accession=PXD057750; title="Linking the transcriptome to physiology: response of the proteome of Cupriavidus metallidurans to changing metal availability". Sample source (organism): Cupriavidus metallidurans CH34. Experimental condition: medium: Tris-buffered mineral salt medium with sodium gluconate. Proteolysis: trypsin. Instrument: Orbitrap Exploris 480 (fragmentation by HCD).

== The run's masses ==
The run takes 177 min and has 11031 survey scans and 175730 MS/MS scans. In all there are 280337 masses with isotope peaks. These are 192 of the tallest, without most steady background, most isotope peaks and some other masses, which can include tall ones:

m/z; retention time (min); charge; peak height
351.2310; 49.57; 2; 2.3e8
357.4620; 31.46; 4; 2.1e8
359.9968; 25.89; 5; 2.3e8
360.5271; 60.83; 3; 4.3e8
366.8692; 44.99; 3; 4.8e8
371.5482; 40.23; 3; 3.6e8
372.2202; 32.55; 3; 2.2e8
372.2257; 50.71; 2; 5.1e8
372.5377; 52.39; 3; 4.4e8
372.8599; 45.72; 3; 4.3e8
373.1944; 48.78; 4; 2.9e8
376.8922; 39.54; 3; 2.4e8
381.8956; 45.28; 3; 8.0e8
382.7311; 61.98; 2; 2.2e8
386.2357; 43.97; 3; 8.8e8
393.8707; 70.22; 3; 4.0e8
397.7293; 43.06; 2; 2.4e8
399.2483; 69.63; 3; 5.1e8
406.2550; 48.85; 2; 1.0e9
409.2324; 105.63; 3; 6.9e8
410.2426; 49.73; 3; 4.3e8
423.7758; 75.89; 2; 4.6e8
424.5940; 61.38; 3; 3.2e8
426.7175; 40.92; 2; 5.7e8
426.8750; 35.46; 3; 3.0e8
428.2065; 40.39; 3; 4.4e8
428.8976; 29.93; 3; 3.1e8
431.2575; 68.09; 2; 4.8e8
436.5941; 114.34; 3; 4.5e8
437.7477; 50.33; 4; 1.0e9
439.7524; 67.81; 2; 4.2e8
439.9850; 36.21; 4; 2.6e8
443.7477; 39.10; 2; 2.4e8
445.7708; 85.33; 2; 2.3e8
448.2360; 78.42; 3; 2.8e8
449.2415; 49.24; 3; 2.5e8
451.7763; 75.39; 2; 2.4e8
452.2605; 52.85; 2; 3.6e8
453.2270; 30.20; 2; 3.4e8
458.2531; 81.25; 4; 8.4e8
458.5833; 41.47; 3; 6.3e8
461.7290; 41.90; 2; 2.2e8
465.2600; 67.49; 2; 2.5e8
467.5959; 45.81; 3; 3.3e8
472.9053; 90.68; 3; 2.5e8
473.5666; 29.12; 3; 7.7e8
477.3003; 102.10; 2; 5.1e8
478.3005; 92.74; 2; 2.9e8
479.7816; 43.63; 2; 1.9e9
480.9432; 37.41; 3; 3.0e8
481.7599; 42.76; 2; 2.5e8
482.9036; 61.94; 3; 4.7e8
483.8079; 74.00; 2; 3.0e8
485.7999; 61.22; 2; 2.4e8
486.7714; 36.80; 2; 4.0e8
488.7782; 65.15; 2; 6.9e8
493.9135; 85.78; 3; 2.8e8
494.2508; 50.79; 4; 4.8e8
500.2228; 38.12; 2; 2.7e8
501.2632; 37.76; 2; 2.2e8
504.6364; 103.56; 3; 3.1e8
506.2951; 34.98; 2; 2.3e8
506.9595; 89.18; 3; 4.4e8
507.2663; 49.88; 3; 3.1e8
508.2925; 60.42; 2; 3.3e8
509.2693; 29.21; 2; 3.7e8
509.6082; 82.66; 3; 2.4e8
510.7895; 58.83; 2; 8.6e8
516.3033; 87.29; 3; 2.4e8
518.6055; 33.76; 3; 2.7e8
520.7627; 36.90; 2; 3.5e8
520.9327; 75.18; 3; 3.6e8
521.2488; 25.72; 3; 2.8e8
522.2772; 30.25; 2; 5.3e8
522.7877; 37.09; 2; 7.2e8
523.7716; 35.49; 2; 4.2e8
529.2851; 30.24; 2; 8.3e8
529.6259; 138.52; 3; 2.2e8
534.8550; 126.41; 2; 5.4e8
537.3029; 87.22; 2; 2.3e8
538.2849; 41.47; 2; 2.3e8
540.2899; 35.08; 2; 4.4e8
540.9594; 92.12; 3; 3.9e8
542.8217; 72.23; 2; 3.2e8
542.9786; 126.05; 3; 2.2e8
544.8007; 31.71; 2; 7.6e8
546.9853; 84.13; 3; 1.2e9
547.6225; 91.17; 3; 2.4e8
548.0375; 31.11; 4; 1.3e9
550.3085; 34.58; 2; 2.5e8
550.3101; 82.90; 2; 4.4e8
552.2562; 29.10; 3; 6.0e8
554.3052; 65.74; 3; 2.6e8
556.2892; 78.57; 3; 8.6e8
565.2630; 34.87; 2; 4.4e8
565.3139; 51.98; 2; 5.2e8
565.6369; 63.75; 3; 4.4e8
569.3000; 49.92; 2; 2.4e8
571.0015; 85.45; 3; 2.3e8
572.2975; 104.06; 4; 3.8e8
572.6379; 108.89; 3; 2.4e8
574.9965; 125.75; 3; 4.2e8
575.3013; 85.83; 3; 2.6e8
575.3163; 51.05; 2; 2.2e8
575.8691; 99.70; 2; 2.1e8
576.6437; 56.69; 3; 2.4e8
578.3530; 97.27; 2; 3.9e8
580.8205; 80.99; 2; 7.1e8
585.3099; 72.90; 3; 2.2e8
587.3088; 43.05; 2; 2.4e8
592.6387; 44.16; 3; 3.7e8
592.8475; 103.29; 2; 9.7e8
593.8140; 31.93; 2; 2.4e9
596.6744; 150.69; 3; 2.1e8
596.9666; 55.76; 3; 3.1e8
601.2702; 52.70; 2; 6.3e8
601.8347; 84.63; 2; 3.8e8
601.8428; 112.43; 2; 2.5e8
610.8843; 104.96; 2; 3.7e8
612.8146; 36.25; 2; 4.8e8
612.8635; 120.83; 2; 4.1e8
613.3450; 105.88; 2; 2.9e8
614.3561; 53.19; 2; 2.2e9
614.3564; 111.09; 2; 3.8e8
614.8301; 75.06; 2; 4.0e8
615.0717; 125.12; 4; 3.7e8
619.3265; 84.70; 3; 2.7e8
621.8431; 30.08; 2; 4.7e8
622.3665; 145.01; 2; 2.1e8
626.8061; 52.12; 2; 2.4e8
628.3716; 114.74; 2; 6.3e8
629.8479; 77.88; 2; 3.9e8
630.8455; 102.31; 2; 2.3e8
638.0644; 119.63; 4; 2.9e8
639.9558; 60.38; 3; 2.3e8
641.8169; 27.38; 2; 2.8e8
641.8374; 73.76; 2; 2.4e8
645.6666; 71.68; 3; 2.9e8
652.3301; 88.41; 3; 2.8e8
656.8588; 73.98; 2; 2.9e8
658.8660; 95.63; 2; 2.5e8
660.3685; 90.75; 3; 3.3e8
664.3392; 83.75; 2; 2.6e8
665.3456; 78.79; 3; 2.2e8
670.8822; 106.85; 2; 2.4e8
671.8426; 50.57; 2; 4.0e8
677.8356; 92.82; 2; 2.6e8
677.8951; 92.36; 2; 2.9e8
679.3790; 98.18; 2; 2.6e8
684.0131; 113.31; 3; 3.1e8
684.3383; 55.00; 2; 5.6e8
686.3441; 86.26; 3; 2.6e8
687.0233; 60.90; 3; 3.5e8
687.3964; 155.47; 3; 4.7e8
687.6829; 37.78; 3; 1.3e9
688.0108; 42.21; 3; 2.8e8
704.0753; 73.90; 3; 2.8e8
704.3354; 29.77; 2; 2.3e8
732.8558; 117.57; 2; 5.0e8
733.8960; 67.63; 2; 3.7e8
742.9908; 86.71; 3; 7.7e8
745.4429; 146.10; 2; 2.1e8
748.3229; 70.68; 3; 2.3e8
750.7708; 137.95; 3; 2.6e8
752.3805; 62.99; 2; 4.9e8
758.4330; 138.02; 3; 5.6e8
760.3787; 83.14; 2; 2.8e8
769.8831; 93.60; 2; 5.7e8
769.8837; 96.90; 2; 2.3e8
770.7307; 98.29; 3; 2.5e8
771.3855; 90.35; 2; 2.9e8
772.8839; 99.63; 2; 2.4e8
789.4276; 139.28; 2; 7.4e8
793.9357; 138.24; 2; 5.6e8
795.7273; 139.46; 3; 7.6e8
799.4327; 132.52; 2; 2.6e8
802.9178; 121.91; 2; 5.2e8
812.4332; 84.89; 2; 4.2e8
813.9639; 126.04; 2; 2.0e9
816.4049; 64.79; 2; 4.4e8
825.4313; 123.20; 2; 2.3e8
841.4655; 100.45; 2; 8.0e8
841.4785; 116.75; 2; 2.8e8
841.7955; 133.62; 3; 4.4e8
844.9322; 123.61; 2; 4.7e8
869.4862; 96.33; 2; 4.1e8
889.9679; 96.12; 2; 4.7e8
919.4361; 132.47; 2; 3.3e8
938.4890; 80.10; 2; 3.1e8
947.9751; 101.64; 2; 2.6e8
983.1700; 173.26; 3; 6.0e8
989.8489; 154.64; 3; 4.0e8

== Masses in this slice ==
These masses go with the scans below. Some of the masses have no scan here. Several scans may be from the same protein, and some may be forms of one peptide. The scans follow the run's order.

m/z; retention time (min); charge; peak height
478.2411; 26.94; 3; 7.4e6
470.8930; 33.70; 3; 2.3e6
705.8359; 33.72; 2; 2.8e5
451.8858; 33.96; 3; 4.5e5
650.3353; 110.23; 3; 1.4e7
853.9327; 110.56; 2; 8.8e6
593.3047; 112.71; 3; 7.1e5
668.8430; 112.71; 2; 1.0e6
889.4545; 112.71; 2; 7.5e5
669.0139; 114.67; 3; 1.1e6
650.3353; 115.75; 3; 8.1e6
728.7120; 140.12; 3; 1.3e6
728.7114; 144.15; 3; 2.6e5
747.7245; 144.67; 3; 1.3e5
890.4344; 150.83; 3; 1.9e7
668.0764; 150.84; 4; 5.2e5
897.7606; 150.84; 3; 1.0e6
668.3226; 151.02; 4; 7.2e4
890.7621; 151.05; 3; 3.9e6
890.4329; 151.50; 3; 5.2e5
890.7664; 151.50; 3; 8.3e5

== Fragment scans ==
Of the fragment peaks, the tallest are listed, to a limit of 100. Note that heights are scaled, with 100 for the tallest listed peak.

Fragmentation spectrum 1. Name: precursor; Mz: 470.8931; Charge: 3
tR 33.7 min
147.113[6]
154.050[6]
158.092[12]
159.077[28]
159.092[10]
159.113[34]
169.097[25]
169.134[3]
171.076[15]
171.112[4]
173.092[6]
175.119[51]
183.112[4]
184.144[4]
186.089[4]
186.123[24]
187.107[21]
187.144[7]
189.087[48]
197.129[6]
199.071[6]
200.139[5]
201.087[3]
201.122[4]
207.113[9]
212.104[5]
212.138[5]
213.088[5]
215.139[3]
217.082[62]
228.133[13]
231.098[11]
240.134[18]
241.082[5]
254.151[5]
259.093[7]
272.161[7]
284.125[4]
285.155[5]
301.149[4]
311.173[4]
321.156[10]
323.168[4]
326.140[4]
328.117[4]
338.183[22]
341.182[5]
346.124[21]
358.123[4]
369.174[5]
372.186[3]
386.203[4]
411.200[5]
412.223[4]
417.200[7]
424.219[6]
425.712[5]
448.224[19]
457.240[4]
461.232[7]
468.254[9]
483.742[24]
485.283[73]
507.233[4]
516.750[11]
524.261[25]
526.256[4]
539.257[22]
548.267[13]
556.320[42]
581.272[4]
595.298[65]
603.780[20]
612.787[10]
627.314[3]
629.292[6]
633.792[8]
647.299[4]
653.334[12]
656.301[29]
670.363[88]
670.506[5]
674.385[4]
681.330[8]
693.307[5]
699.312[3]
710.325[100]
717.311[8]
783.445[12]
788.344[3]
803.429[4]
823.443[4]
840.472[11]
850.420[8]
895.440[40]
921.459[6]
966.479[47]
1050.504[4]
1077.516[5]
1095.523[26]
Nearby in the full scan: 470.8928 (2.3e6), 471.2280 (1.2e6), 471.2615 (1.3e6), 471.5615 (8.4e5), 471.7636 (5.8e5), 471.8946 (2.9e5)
Peak labels: 175.119: y1; 338.183: y2; 524.261: y3; 595.298: y4; 710.325: y5; 895.440: y6; 448.224: y6^2+; 966.479: y7; 483.742: y7^2+; 1095.523: y8; 548.267: y8^2+; 612.787: y9^2+; 656.301: y10^2+; 187.107: b2; 158.092: y1-17; 321.156: y2-17; 507.233: y3-17; 1077.516: y8-18; 539.257: y8-18^2+; 603.780: y9-18^2+; 647.299: y10-18^2+; 169.097: b2-18; 159.113: a2; 173.092: internal EA-28; 189.087: internal SE-28; 199.071: internal SE-18; 201.087: internal EA; 217.082: internal SE; 231.098: internal EE-28; 241.082: internal EE-18; 259.093: internal EE; 301.149: internal K[+57.0215]D; 346.124: internal SEE; 372.186: internal AK[+57.0215]D; 386.203: internal EAK[+57.0215]; 159.092: immonium W
Top hit: VSEEAK[+57.0215]DAWYR (confidence 90%)

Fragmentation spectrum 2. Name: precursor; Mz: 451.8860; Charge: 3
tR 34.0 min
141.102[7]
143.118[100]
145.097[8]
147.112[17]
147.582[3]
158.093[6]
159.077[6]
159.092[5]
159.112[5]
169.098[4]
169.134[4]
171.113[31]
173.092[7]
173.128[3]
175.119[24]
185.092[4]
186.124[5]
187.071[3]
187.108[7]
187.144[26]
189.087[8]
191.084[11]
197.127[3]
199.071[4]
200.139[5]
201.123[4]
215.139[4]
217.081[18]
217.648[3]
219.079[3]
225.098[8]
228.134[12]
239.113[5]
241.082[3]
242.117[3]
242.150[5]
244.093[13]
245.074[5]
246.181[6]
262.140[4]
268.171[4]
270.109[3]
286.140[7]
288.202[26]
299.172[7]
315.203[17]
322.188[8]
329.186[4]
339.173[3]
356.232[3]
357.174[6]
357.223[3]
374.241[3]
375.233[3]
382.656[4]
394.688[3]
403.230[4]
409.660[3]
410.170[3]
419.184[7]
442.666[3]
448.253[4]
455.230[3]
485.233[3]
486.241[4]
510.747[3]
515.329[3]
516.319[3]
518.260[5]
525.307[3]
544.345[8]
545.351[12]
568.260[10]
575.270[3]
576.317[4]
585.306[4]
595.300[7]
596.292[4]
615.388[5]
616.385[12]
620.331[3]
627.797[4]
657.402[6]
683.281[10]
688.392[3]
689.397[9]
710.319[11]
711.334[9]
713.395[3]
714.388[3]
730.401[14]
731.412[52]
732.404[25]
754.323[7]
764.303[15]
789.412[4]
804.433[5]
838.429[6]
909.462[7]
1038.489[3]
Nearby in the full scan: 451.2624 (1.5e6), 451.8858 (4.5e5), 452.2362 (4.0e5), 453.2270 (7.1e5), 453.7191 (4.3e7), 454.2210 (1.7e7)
Against scan 1, this peptide measures about 57.02 Da lighter. The peaks in common include that scan's b2, y1, y4 and y5. Moved by the same mass, divided by the ion's charge: scan 1's y6 to 838.429, y7 to 909.462, y7^2+ to 455.230, y8 to 1038.489, y10^2+ to 627.797.
Peak labels: 175.119: y1; 595.300: y4; 710.319: y5; 838.429: y6; 909.462: y7; 455.230: y7^2+; 1038.489: y8; 627.797: y10^2+; 187.108: b2; 158.093: y1-17; 510.747: y8-18^2+; 575.270: y9-18^2+; 169.098: b2-18; 159.112: a2; 159.092: immonium W
Top hit: VSEEAKDAWYR (confidence 90%)

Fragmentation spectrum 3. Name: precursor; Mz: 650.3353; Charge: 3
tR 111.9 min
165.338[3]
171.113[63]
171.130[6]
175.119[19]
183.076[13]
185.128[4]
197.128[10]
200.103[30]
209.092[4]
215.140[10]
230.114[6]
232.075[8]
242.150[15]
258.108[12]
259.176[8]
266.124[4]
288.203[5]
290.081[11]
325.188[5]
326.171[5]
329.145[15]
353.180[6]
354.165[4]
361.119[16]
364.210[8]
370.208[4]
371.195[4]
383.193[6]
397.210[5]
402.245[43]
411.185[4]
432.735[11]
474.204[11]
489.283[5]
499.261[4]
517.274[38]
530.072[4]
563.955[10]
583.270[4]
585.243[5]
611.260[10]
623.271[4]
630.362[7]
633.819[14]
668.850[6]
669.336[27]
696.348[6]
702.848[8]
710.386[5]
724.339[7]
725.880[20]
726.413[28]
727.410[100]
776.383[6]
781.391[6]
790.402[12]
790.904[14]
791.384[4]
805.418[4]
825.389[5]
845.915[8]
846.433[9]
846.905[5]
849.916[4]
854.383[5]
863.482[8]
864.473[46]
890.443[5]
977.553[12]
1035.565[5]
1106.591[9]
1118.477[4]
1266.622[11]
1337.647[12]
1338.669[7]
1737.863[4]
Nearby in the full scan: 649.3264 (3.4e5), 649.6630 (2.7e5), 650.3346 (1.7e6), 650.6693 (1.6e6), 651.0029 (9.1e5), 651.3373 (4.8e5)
Peak labels: 175.119: y1; 288.203: y2; 402.245: y3; 517.274: y4; 630.362: y5; 727.410: y6; 364.210: y6^2+; 864.473: y7; 432.735: y7^2+; 977.553: y8; 489.283: y8^2+; 1106.591: y9; 1266.622: y10; 633.819: y10^2+; 1337.647: y11; 669.336: y11^2+; 725.880: y12^2+; 790.402: y13^2+; 171.113: b2; 242.150: b3; 370.208: b4; 499.261: y4-18; 710.386: y6-17; 781.391: y13-18^2+; 845.915: y14-17^2+; 353.180: b4-17; 825.389: b8-18; 185.128: internal LA; 200.103: internal AQ; 230.114: internal QE-28; 232.075: internal AC[+57.0215]; 258.108: internal QE; 290.081: internal C[+57.0215]E; 326.171: internal PLN[+0.9840]; 329.145: internal AQE; 361.119: internal AC[+57.0215]E; 371.195: internal QEI; 474.204: internal EIAC[+57.0215]; 790.904: y13^2+ M+1
Top hit: GLAQEIAC[+57.0215]EIHPLN[+0.9840]NLR (confidence 98%)

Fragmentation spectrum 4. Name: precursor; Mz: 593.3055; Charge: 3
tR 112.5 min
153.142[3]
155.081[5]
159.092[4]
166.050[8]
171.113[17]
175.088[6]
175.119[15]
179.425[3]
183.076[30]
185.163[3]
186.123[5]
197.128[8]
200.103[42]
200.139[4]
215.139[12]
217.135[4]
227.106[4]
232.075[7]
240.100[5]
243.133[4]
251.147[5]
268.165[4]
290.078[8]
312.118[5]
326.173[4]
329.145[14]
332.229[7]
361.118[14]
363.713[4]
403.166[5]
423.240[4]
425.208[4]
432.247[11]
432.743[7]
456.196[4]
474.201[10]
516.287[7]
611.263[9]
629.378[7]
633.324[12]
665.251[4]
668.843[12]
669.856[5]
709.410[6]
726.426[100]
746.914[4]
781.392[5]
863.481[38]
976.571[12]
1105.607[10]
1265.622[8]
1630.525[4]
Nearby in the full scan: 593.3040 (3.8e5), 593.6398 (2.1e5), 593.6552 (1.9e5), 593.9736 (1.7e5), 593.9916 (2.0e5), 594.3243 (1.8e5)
Peak labels: 175.119: y1; 516.287: y4; 629.378: y5; 726.426: y6; 363.713: y6^2+; 863.481: y7; 432.247: y7^2+; 976.571: y8; 1105.607: y9; 1265.622: y10; 633.324: y10^2+; 668.843: y11^2+; 200.103: b2; 329.145: b3; 709.410: y6-17; 781.392: y13-17^2+; 183.076: b2-17; 312.118: b3-17; 425.208: b4-17; 215.139: internal EI-28; 232.075: internal AC[+57.0215]; 243.133: internal EI; 290.078: internal C[+57.0215]E; 361.118: internal AC[+57.0215]E; 403.166: internal C[+57.0215]EI; 474.201: internal EIAC[+57.0215]
Top hit: AQEIAC[+57.0215]EIHPLNNLR (confidence 99%)

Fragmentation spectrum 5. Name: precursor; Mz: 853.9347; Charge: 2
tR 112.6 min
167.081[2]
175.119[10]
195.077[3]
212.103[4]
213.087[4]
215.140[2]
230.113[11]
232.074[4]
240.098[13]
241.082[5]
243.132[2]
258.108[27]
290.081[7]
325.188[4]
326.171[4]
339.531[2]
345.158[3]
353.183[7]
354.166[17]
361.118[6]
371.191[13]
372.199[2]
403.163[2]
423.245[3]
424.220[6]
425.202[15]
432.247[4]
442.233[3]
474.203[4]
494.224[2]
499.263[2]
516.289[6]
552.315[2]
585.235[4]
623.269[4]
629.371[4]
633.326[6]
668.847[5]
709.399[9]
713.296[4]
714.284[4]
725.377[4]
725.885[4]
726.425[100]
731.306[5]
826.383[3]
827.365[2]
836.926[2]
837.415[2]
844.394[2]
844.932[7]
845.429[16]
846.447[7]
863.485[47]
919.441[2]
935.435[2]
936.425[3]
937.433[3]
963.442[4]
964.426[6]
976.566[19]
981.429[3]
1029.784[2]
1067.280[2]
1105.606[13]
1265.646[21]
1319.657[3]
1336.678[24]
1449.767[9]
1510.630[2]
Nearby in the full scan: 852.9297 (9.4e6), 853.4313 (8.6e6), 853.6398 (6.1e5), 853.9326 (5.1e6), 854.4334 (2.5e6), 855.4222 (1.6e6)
Compared with scan 4, the neutral mass is about 71.04 Da lighter. Shared peaks include that scan's y6, y7, y7^2+, y8, y9, y10, y10^2+ and y11^2+. Moved by the same mass: that scan's b3 to 258.108 (b2 here).
Peak labels: 175.119: y1; 516.289: y4; 629.371: y5; 726.425: y6; 863.485: y7; 432.247: y7^2+; 976.566: y8; 1105.606: y9; 1265.646: y10; 633.326: y10^2+; 1336.678: y11; 668.847: y11^2+; 1449.767: y12; 725.377: y12^2+; 258.108: b2; 371.191: b3; 442.233: b4; 731.306: b6; 844.394: b7; 981.429: b8; 499.263: y4-17; 709.399: y6-17; 846.447: y7-17; 1319.657: y11-17; 240.098: b2-18; 241.082: b2-17; 353.183: b3-18; 354.166: b3-17; 424.220: b4-18; 425.202: b4-17; 585.235: b5-17; 713.296: b6-18; 714.284: b6-17; 826.383: b7-18; 827.365: b7-17; 963.442: b8-18; 964.426: b8-17; 230.113: a2; 844.932: precursor-18^2+; 845.429: precursor-17^2+; 215.140: internal EI-28; 232.074: internal AC[+57.0215]; 243.132: internal EI; 290.081: internal C[+57.0215]E; 325.188: internal PLN; 345.158: internal IAC[+57.0215]; 361.118: internal AC[+57.0215]E; 403.163: internal C[+57.0215]EI; 474.203: internal EIAC[+57.0215]; 552.315: internal PLNNL; 725.885: y12^2+ M+1
Top hit: QEIAC[+57.0215]EIHPLNNLR (confidence 99%)

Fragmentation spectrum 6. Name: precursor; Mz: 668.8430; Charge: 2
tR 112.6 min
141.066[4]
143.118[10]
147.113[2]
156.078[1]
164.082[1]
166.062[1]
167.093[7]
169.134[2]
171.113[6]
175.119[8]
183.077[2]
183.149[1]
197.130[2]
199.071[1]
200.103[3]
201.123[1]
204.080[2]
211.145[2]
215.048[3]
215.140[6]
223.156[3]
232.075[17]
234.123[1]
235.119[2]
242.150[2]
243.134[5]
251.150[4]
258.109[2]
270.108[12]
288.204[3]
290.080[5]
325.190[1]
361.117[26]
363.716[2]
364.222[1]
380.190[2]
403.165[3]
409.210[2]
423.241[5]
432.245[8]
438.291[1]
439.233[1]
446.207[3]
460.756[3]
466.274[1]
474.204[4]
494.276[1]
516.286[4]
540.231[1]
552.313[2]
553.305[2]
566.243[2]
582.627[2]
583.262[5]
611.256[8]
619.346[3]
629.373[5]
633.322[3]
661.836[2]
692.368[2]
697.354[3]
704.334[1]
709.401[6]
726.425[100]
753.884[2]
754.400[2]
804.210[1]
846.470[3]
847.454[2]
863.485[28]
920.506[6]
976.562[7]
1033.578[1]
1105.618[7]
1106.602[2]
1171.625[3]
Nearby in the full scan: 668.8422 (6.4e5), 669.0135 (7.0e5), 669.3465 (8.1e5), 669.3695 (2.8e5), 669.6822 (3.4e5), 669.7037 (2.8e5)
Relative to scan 5, this peptide measures about 370.18 Da lighter. Shared peaks include that scan's y4, y5, y6, y7, y7^2+, y8, y9 and y10^2+. Moved by the same mass: scan 5's b6 to 361.117 (b3 here), b7 to 474.204 (b4 here), b8 to 611.256 (b5 here).
Peak labels: 175.119: y1; 288.204: y2; 516.286: y4; 629.373: y5; 726.425: y6; 363.716: y6^2+; 863.485: y7; 432.245: y7^2+; 976.562: y8; 1105.618: y9; 553.305: y9^2+; 633.322: y10^2+; 232.075: b2; 361.117: b3; 474.204: b4; 611.256: b5; 709.401: y6-17; 846.470: y7-17; 204.080: a2; 446.207: a4; 583.262: a5; 183.149: internal PL-28; 211.145: internal PL; 215.140: internal EI-28; 223.156: internal IH-28; 235.119: internal HP; 243.134: internal EI; 251.150: internal IH; 290.080: internal C[+57.0215]E; 325.190: internal PLN; 380.190: internal EIH; 403.165: internal C[+57.0215]EI; 439.233: internal PLNN; 552.313: internal PLNNL
Top hit: AC[+57.0215]EIHPLNNLR (confidence 99%)

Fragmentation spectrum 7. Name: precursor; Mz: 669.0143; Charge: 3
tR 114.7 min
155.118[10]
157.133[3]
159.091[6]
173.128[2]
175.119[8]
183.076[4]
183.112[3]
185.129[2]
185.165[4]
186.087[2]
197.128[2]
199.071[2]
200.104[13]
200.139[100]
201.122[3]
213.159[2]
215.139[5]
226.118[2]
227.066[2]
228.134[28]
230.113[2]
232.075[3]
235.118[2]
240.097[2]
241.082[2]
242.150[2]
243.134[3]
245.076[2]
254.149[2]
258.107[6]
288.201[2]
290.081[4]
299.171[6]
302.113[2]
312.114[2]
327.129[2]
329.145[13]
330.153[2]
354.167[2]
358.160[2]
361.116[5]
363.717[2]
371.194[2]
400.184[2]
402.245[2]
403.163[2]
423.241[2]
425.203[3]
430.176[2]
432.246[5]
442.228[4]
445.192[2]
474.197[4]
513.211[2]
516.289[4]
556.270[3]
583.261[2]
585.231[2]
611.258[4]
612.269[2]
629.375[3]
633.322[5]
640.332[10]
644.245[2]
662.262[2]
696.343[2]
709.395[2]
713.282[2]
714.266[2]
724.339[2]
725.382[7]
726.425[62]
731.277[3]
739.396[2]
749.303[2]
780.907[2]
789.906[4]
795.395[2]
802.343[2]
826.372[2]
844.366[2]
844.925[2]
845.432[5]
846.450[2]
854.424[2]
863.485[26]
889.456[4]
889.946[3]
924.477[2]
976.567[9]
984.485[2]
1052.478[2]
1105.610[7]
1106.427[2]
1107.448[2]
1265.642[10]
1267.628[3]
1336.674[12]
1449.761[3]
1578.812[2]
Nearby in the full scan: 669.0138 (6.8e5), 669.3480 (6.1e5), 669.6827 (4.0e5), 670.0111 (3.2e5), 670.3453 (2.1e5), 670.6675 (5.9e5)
Relative to scan 3, this peptide measures about 56.04 Da heavier. Recurring here: scan 3's y1, y2 and y3.
Peak labels: 175.119: y1; 288.201: y2; 402.245: y3; 516.289: y4; 629.375: y5; 726.425: y6; 363.717: y6^2+; 863.485: y7; 432.246: y7^2+; 976.567: y8; 1105.610: y9; 1265.642: y10; 633.322: y10^2+; 1336.674: y11; 1449.761: y12; 725.382: y12^2+; 1578.812: y13; 789.906: y13^2+; 889.456: y15^2+; 228.134: b2; 299.171: b3; 556.270: b5; 709.395: y6-17; 846.450: y7-17; 780.907: y13-18^2+; 844.925: y14-18^2+; 200.139: a2; 157.133: internal LA-28; 185.129: internal LA; 200.104: internal AQ; 215.139: internal EI-28; 230.113: internal QE-28; 232.075: internal AC[+57.0215]; 235.118: internal HP; 240.097: internal QE-18; 243.134: internal EI; 258.107: internal QE; 290.081: internal C[+57.0215]E; 329.145: internal AQE; 361.116: internal AC[+57.0215]E; 371.194: internal QEI; 403.163: internal C[+57.0215]EI; 442.228: internal LAQE
Top hit: [+57.0215]-GLAQEIAC[+57.0215]EIHPLNNLR (confidence 70%)

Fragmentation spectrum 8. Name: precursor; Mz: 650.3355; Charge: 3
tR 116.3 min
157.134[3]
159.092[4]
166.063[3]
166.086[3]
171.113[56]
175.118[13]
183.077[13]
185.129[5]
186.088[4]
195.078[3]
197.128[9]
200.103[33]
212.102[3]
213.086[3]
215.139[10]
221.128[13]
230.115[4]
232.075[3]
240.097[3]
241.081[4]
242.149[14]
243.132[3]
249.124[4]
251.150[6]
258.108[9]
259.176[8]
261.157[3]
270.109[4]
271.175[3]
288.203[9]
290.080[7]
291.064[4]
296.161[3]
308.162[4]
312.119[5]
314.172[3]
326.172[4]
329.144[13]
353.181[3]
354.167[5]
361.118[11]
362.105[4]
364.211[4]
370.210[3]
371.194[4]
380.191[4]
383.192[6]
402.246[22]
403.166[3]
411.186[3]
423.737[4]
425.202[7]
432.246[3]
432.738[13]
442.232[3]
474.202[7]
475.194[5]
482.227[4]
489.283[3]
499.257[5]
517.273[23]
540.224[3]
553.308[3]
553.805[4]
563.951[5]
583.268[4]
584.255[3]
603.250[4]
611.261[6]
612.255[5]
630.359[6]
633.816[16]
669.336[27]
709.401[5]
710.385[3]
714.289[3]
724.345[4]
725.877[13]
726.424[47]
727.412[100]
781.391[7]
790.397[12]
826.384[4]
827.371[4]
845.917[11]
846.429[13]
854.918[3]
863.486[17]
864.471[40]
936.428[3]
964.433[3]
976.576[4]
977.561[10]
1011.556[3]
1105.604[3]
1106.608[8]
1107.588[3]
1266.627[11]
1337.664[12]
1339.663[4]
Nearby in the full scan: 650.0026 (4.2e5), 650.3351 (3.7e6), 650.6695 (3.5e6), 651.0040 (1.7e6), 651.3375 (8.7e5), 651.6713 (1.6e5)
Same precursor as scan 3, but 4 min later. The peaks in common include that scan's y8^2+, y9, y10, y10^2+, y11, y11^2+, y12^2+ and y13^2+.
Peak labels: 175.118: y1; 288.203: y2; 402.246: y3; 517.273: y4; 630.359: y5; 727.412: y6; 364.211: y6^2+; 864.471: y7; 432.738: y7^2+; 977.561: y8; 489.283: y8^2+; 1106.608: y9; 553.805: y9^2+; 1266.627: y10; 633.816: y10^2+; 1337.664: y11; 669.336: y11^2+; 725.877: y12^2+; 790.397: y13^2+; 171.113: b2; 242.149: b3; 370.210: b4; 499.257: b5; 271.175: y2-17; 710.385: y6-17; 781.391: y13-18^2+; 845.917: y14-17^2+; 353.181: b4-17; 482.227: b5-17; 826.384: b8-17; 157.134: internal LA-28; 185.129: internal LA; 200.103: internal AQ; 215.139: internal EI-28; 230.115: internal QE-28; 232.075: internal AC[+57.0215]; 240.097: internal QE-18; 243.132: internal EI; 251.150: internal IH; 258.108: internal QE; 290.080: internal C[+57.0215]E; 296.161: internal EIA-18; 314.172: internal EIA; 326.172: internal PLN[+0.9840]; 329.144: internal AQE; 361.118: internal AC[+57.0215]E; 371.194: internal QEI; 380.191: internal EIH; 403.166: internal C[+57.0215]EI; 442.232: internal LAQE; 474.202: internal EIAC[+57.0215]; 540.224: internal C[+57.0215]EIH
Top hit: GLAQEIAC[+57.0215]EIHPLN[+0.9840]NLR (confidence 95%)

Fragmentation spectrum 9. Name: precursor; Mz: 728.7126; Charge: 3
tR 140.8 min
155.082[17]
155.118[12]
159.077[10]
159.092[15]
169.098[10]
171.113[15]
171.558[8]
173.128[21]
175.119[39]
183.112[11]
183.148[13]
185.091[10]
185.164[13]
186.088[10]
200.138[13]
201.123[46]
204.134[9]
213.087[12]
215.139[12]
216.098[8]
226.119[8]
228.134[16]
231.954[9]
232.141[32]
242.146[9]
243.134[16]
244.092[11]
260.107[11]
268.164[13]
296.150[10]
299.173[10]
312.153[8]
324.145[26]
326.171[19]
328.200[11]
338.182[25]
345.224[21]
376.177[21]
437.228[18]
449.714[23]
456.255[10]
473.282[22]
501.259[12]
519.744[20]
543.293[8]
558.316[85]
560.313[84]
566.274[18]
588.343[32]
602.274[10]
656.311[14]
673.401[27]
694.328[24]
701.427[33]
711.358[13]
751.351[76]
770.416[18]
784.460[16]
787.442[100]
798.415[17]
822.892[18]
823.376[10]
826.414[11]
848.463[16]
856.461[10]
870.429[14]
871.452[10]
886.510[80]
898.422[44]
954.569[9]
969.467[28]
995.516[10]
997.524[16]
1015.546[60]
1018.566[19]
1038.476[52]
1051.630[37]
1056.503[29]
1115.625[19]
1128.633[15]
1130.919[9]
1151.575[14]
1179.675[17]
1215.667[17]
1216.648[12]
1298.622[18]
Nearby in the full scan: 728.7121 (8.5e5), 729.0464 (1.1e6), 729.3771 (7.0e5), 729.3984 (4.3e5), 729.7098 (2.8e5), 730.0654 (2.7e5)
Peak labels: 175.119: y1; 232.141: y2; 345.224: y3; 473.282: y4; 560.313: y5; 673.401: y6; 787.442: y7; 886.510: y8; 1015.546: y9; 1128.633: y10; 1215.667: y11; 324.145: b2; 437.228: b3; 566.274: b4; 694.328: b5; 751.351: b6; 376.177: b6^2+; 898.422: b7; 449.714: b7^2+; 969.467: b8; 1056.503: b9; 1298.622: b11; 328.200: y3-17; 456.255: y4-17; 543.293: y5-17; 770.416: y7-17; 1038.476: b9-18; 519.744: b9-18^2+; 1151.575: b10-18; 296.150: a2; 870.429: a7; 159.077: internal AS; 171.113: internal LG; 173.128: internal SL-28; 183.112: internal SL-18; 186.088: internal QG; 200.138: internal NL-28; 201.123: internal SL; 215.139: internal IE-28; 216.098: internal SQ; 228.134: internal NL; 243.134: internal IE; 299.173: internal QLG; 159.092: immonium W
Top hit: HWIEQGFASLEVNLSQLGR (confidence 99%)
Looks chimeric with: ETLMQAVAVGAPGLM[+15.9949]ISGIGVR/3 at m/z 729.40, with 588.343: y6; 701.427: y7; 848.463: y8; 1018.566: y10; 1115.625: y11

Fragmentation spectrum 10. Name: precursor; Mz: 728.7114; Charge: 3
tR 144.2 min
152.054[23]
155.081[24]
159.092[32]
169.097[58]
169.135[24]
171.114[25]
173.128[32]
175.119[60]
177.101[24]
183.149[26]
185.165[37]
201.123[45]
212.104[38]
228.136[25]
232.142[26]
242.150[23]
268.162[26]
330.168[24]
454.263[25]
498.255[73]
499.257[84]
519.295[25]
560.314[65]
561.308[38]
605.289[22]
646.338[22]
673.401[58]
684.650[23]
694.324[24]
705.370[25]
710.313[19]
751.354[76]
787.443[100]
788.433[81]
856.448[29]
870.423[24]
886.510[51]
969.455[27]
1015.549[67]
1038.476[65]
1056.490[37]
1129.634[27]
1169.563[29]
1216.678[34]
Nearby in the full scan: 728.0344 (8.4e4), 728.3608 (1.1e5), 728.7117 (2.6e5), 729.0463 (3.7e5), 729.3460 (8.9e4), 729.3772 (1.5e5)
The same precursor as scan 9, but 3 min later. The peaks in common include scan 9's b9, y1, y2, y5, y6, y7, y8 and y9.
Peak labels: 175.119: y1; 232.142: y2; 560.314: y5; 673.401: y6; 787.443: y7; 886.510: y8; 1015.549: y9; 694.324: b5; 751.354: b6; 969.455: b8; 1056.490: b9; 1169.563: b10; 1038.476: b9-18; 171.114: internal LG; 173.128: internal SL-28; 201.123: internal SL; 228.136: internal NL; 242.150: internal QL; 330.168: internal SLE; 159.092: immonium W
Top hit: HWIEQGFASLEVNLSQLGR (confidence 99%)

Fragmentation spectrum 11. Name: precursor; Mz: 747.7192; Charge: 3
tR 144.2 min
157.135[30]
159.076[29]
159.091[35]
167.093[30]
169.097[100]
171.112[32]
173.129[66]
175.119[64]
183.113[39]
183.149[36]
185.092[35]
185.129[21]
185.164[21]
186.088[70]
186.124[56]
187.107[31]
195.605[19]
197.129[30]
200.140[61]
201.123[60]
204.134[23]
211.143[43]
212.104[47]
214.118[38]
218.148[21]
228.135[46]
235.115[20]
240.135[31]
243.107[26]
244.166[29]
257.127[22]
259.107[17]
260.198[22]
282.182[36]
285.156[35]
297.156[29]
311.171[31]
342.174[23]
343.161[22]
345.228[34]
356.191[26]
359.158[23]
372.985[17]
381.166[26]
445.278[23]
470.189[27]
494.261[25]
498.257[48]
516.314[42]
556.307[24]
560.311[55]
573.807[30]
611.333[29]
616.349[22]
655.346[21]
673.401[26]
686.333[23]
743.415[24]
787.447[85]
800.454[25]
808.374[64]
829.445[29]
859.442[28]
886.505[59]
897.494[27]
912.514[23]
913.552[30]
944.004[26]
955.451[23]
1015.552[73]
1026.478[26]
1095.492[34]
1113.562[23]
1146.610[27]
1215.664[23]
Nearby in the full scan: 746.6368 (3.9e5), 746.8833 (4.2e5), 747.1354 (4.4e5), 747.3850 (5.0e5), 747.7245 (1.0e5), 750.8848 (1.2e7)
Relative to scan 9, this peptide measures about 57.02 Da heavier. Recurring here: scan 9's y1, y3, y5, y6, y7, y8, y9 and y11. Shifted by that mass: that scan's b2 to 381.166, b6 to 808.374, b7 to 955.451, b8 to 1026.478.
Peak labels: 175.119: y1; 345.228: y3; 560.311: y5; 673.401: y6; 787.447: y7; 886.505: y8; 1015.552: y9; 1215.664: y11; 381.166: b2; 494.261: b3; 808.374: b6; 955.451: b7; 1026.478: b8; 556.307: y10-17^2+; 1095.492: b9-18; 167.093: a1; 343.161: internal EVN; 159.091: immonium W
Top hit: H[+57.0215]WIEQGFASLEVNLSQLGR (confidence 50%) or [+57.0215]-HWIEQGFASLEVNLSQLGR (confidence 20%)
Same sequence; the site is what is uncertain.

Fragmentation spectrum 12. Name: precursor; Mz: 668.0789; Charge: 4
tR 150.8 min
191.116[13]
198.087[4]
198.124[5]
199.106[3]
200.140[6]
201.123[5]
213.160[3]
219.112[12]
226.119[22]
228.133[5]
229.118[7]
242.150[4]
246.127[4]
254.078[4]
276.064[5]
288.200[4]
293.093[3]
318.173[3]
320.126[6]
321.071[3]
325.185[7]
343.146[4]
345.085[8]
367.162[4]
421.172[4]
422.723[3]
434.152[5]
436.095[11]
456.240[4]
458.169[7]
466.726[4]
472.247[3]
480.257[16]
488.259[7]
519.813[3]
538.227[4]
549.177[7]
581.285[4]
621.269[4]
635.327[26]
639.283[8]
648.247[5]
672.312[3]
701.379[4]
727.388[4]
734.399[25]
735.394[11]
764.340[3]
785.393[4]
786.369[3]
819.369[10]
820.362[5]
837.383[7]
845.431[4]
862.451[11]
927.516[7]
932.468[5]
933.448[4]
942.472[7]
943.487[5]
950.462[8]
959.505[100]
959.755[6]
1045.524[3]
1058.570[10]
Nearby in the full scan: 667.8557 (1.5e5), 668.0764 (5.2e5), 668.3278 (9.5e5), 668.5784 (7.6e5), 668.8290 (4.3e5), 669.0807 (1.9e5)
Peak labels: 488.259: y4; 635.327: y5; 318.173: y5^2+; 734.399: y6; 862.451: y7; 959.505: y8; 480.257: y8^2+; 1058.570: y9; 219.112: b2; 538.227: b5; 639.283: b6; 837.383: b8; 950.462: b9; 845.431: y7-17; 942.472: y8-17; 621.269: b6-18; 819.369: b8-18; 932.468: b9-18; 1045.524: b10-18; 191.116: a2; 198.124: internal PQ-28; 199.106: internal TP; 200.140: internal QV-28; 201.123: internal ID-28; 213.160: internal LV; 226.119: internal PQ; 228.133: internal QV; 229.118: internal ID; 276.064: internal DC[+57.0215]; 320.126: internal FGD; 321.071: internal C[+57.0215]C[+57.0215]; 325.185: internal VPQ; 421.172: internal FGDT; 434.152: internal C[+57.0215]C[+57.0215]L; 436.095: internal DC[+57.0215]C[+57.0215]; 549.177: internal IDC[+57.0215]C[+57.0215]
Top hit: FAFGDTPTLIDC[+57.0215]C[+57.0215]LVPQVFNAQR (confidence 99%)

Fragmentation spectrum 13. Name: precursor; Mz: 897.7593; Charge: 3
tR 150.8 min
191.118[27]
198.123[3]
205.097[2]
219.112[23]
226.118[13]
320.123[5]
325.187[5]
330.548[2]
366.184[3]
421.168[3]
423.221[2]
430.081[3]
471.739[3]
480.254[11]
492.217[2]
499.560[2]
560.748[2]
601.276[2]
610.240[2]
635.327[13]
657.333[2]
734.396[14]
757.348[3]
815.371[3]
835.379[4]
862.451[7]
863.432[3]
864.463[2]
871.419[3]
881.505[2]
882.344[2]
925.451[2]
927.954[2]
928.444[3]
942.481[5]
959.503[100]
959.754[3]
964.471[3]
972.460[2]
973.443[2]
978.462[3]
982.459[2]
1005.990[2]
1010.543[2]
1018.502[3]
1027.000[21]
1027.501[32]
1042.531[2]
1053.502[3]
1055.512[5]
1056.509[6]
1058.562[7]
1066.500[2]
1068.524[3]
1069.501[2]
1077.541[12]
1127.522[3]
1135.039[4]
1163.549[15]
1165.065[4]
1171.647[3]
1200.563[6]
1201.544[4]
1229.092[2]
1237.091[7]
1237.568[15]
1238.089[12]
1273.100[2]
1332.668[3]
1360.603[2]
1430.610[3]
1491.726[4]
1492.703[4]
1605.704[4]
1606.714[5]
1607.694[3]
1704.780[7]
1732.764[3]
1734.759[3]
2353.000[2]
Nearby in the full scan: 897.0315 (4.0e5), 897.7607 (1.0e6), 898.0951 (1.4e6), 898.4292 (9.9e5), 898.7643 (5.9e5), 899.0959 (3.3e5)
Compared with scan 12, this peptide measures about 21.97 Da heavier. The peaks in common include that scan's b2, y5, y6, y7, y8, y8^2+ and y9.
Peak labels: 635.327: y5; 734.396: y6; 862.451: y7; 959.503: y8; 480.254: y8^2+; 1058.562: y9; 1171.647: y10; 1491.726: y12; 871.419: y14^2+; 927.954: y15^2+; 978.462: y16^2+; 1027.000: y17^2+; 1077.541: y18^2+; 1135.039: y19^2+; 1163.549: y20^2+; 1237.091: y21^2+; 219.112: b2; 366.184: b3; 1200.563: b11; 1360.603: b12; 1732.764: b15; 423.221: y7-17^2+; 942.481: y8-17; 471.739: y8-17^2+; 1018.502: y17-17^2+; 1068.524: y18-18^2+; 191.118: a2; 1704.780: a15; 198.123: internal PQ-28; 205.097: internal FG; 226.118: internal PQ; 320.123: internal FGD; 325.187: internal VPQ; 657.333: internal PQVFNA; 1027.501: y17^2+ M+1
Top hit: FAFGDTPTLIDC[+57.0215]C[+57.0215]LVPQVFNAQR with a sodium ion in place of a proton (+21.982 Da) (unlocalised) (confidence 90%)

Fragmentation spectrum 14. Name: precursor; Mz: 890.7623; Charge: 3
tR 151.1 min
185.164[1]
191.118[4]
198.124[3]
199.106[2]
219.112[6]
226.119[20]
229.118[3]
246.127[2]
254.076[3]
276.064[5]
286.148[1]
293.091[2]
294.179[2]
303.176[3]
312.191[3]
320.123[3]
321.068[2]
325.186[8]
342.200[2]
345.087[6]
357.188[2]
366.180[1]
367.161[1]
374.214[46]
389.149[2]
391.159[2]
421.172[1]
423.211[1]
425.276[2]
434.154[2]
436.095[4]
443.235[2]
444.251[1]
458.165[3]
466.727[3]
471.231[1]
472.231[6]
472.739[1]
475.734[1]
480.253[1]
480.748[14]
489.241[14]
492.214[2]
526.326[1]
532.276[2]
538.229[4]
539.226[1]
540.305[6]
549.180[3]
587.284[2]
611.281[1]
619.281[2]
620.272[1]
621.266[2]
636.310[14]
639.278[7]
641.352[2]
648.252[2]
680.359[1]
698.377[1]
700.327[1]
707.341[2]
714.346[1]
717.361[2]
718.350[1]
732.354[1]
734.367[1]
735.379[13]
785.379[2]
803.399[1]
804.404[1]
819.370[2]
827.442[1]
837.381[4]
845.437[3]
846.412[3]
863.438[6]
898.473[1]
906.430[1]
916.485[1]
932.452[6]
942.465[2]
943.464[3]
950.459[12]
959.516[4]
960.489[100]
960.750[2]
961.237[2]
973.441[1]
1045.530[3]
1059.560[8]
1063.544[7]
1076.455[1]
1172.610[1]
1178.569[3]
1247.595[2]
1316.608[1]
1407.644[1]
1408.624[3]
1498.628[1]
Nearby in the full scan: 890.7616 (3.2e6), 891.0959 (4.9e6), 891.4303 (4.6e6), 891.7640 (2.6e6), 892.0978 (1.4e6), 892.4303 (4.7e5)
Relative to scan 12, the neutral mass is about 0.98 Da heavier. Shared peaks include that scan's b2, b5, b6, b8 and b9. Moved by the same mass: that scan's y4 to 489.241, y5 to 636.310, y6 to 735.379, y7 to 863.438, y8 to 960.489.
Peak labels: 303.176: y2; 374.214: y3; 489.241: y4; 636.310: y5; 735.379: y6; 863.438: y7; 960.489: y8; 480.748: y8^2+; 1059.560: y9; 219.112: b2; 366.180: b3; 538.229: b5; 639.278: b6; 837.381: b8; 950.459: b9; 1063.544: b10; 1178.569: b11; 1498.628: b13; 286.148: y2-17; 357.188: y3-17; 471.231: y4-18; 619.281: y5-17; 718.350: y6-17; 846.412: y7-17; 943.464: y8-17; 472.231: y8-17^2+; 621.266: b6-18; 819.370: b8-18; 932.452: b9-18; 1045.530: b10-18; 191.118: a2; 611.281: a6; 198.124: internal PQ-28; 199.106: internal TP; 226.119: internal PQ; 229.118: internal ID; 276.064: internal DC[+57.0215]; 294.179: internal PTL-18; 312.191: internal PTL; 320.123: internal FGD; 321.068: internal C[+57.0215]C[+57.0215]; 325.186: internal VPQ; 342.200: internal LID; 389.149: internal IDC[+57.0215]; 391.159: internal AFGD; 421.172: internal FGDT; 425.276: internal PTLI; 434.154: internal C[+57.0215]C[+57.0215]L; 436.095: internal DC[+57.0215]C[+57.0215]; 540.305: internal PTLID; 549.180: internal IDC[+57.0215]C[+57.0215]; 587.284: internal PQVFN[+0.9840]
Top hit: FAFGDTPTLIDC[+57.0215]C[+57.0215]LVPQVFN[+0.9840]AQR (confidence 99%)

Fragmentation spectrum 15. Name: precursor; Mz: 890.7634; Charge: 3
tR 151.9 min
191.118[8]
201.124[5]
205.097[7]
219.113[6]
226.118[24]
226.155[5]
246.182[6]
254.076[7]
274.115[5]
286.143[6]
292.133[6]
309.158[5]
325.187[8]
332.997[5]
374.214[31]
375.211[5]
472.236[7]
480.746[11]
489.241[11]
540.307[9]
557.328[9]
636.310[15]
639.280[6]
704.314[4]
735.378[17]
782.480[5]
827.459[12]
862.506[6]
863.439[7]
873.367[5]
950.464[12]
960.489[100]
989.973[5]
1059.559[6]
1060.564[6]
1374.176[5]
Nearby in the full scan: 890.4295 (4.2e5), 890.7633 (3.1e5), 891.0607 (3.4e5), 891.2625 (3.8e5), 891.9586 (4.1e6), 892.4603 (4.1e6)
The same precursor as scan 14. Shared peaks include scan 14's y3, y4, y5, y6, y7, y8, y8^2+ and y9.
Peak labels: 374.214: y3; 489.241: y4; 636.310: y5; 735.378: y6; 863.439: y7; 960.489: y8; 480.746: y8^2+; 1059.559: y9; 219.113: b2; 639.280: b6; 950.464: b9; 472.236: y8-17^2+; 191.118: a2; 205.097: internal FG; 226.118: internal PQ; 325.187: internal VPQ; 540.307: internal PTLID; 1060.564: y9 M+1
Top hit: FAFGDTPTLIDC[+57.0215]C[+57.0215]LVPQVFN[+0.9840]AQR (confidence 90%)

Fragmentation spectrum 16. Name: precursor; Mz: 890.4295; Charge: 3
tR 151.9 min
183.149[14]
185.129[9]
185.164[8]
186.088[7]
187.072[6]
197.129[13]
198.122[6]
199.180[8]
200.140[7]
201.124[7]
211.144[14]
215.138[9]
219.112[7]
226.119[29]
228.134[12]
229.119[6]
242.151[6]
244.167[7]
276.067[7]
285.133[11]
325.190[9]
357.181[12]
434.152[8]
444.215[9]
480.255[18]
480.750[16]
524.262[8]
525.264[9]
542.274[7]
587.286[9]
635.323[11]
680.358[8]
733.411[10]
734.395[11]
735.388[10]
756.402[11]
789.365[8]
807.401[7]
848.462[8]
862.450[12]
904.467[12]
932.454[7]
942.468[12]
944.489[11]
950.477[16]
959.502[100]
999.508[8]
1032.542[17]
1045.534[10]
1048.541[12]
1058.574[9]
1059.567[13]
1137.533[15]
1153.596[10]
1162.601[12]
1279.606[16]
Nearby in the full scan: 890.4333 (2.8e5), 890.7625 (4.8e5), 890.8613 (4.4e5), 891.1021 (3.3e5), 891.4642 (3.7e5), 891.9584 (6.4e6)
Same neutral mass as scan 12, in a different charge state. Shared peaks include scan 12's b2, y5, y6, y7, y8, y8^2+ and y9.
Peak labels: 635.323: y5; 734.395: y6; 862.450: y7; 959.502: y8; 480.255: y8^2+; 1058.574: y9; 219.112: b2; 942.468: y8-17; 932.454: b9-18; 1045.534: b10-18; 434.152: internal C[+57.0215]C[+57.0215]L
Top hit: FAFGDTPTLIDC[+57.0215]C[+57.0215]LVPQVFNAQR (confidence 90%)

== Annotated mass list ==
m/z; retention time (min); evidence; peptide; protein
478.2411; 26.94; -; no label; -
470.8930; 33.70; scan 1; VSEEAK[+57.0215]DAWYR; maiA
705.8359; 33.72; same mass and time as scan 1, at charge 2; VSEEAK[+57.0215]DAWYR; maiA
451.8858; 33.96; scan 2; VSEEAKDAWYR; maiA
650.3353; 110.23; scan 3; GLAQEIAC[+57.0215]EIHPLN[+0.9840]NLR; maiA
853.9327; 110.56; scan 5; QEIAC[+57.0215]EIHPLNNLR; maiA
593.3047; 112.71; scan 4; AQEIAC[+57.0215]EIHPLNNLR; maiA
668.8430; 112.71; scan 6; AC[+57.0215]EIHPLNNLR; maiA
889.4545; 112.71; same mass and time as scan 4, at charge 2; AQEIAC[+57.0215]EIHPLNNLR; maiA
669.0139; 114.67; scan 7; [+57.0215]-GLAQEIAC[+57.0215]EIHPLNNLR (uncertain); maiA, if the peptide is right
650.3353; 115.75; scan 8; GLAQEIAC[+57.0215]EIHPLN[+0.9840]NLR; maiA
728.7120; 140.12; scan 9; HWIEQGFASLEVNLSQLGR; maiA
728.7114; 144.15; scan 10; HWIEQGFASLEVNLSQLGR; maiA
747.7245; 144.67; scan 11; H[+57.0215]WIEQGFASLEVNLSQLGR (uncertain); maiA, if the peptide is right
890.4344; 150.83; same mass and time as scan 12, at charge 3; FAFGDTPTLIDC[+57.0215]C[+57.0215]LVPQVFNAQR; maiA
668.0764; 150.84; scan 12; FAFGDTPTLIDC[+57.0215]C[+57.0215]LVPQVFNAQR; maiA
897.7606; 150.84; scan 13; FAFGDTPTLIDC[+57.0215]C[+57.0215]LVPQVFNAQR plus a sodium ion in place of a proton (+21.982 Da), site not determined; maiA
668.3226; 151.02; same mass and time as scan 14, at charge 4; FAFGDTPTLIDC[+57.0215]C[+57.0215]LVPQVFN[+0.9840]AQR; maiA
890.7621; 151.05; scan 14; FAFGDTPTLIDC[+57.0215]C[+57.0215]LVPQVFN[+0.9840]AQR; maiA
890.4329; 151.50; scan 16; FAFGDTPTLIDC[+57.0215]C[+57.0215]LVPQVFNAQR; maiA
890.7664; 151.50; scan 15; FAFGDTPTLIDC[+57.0215]C[+57.0215]LVPQVFN[+0.9840]AQR; maiA

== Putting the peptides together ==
- Scans 1, 2, 3, 4, 5, 6, 8, 9, 10, 12, 13, 14, 15 and 16: 7 peptides of Maleylacetoacetate isomerase (maiA, Q1LRR0). These scans cover residues 97-113, 124-153 and 157-179 of its 215 residues. Scans 7 and 11 may belong here too.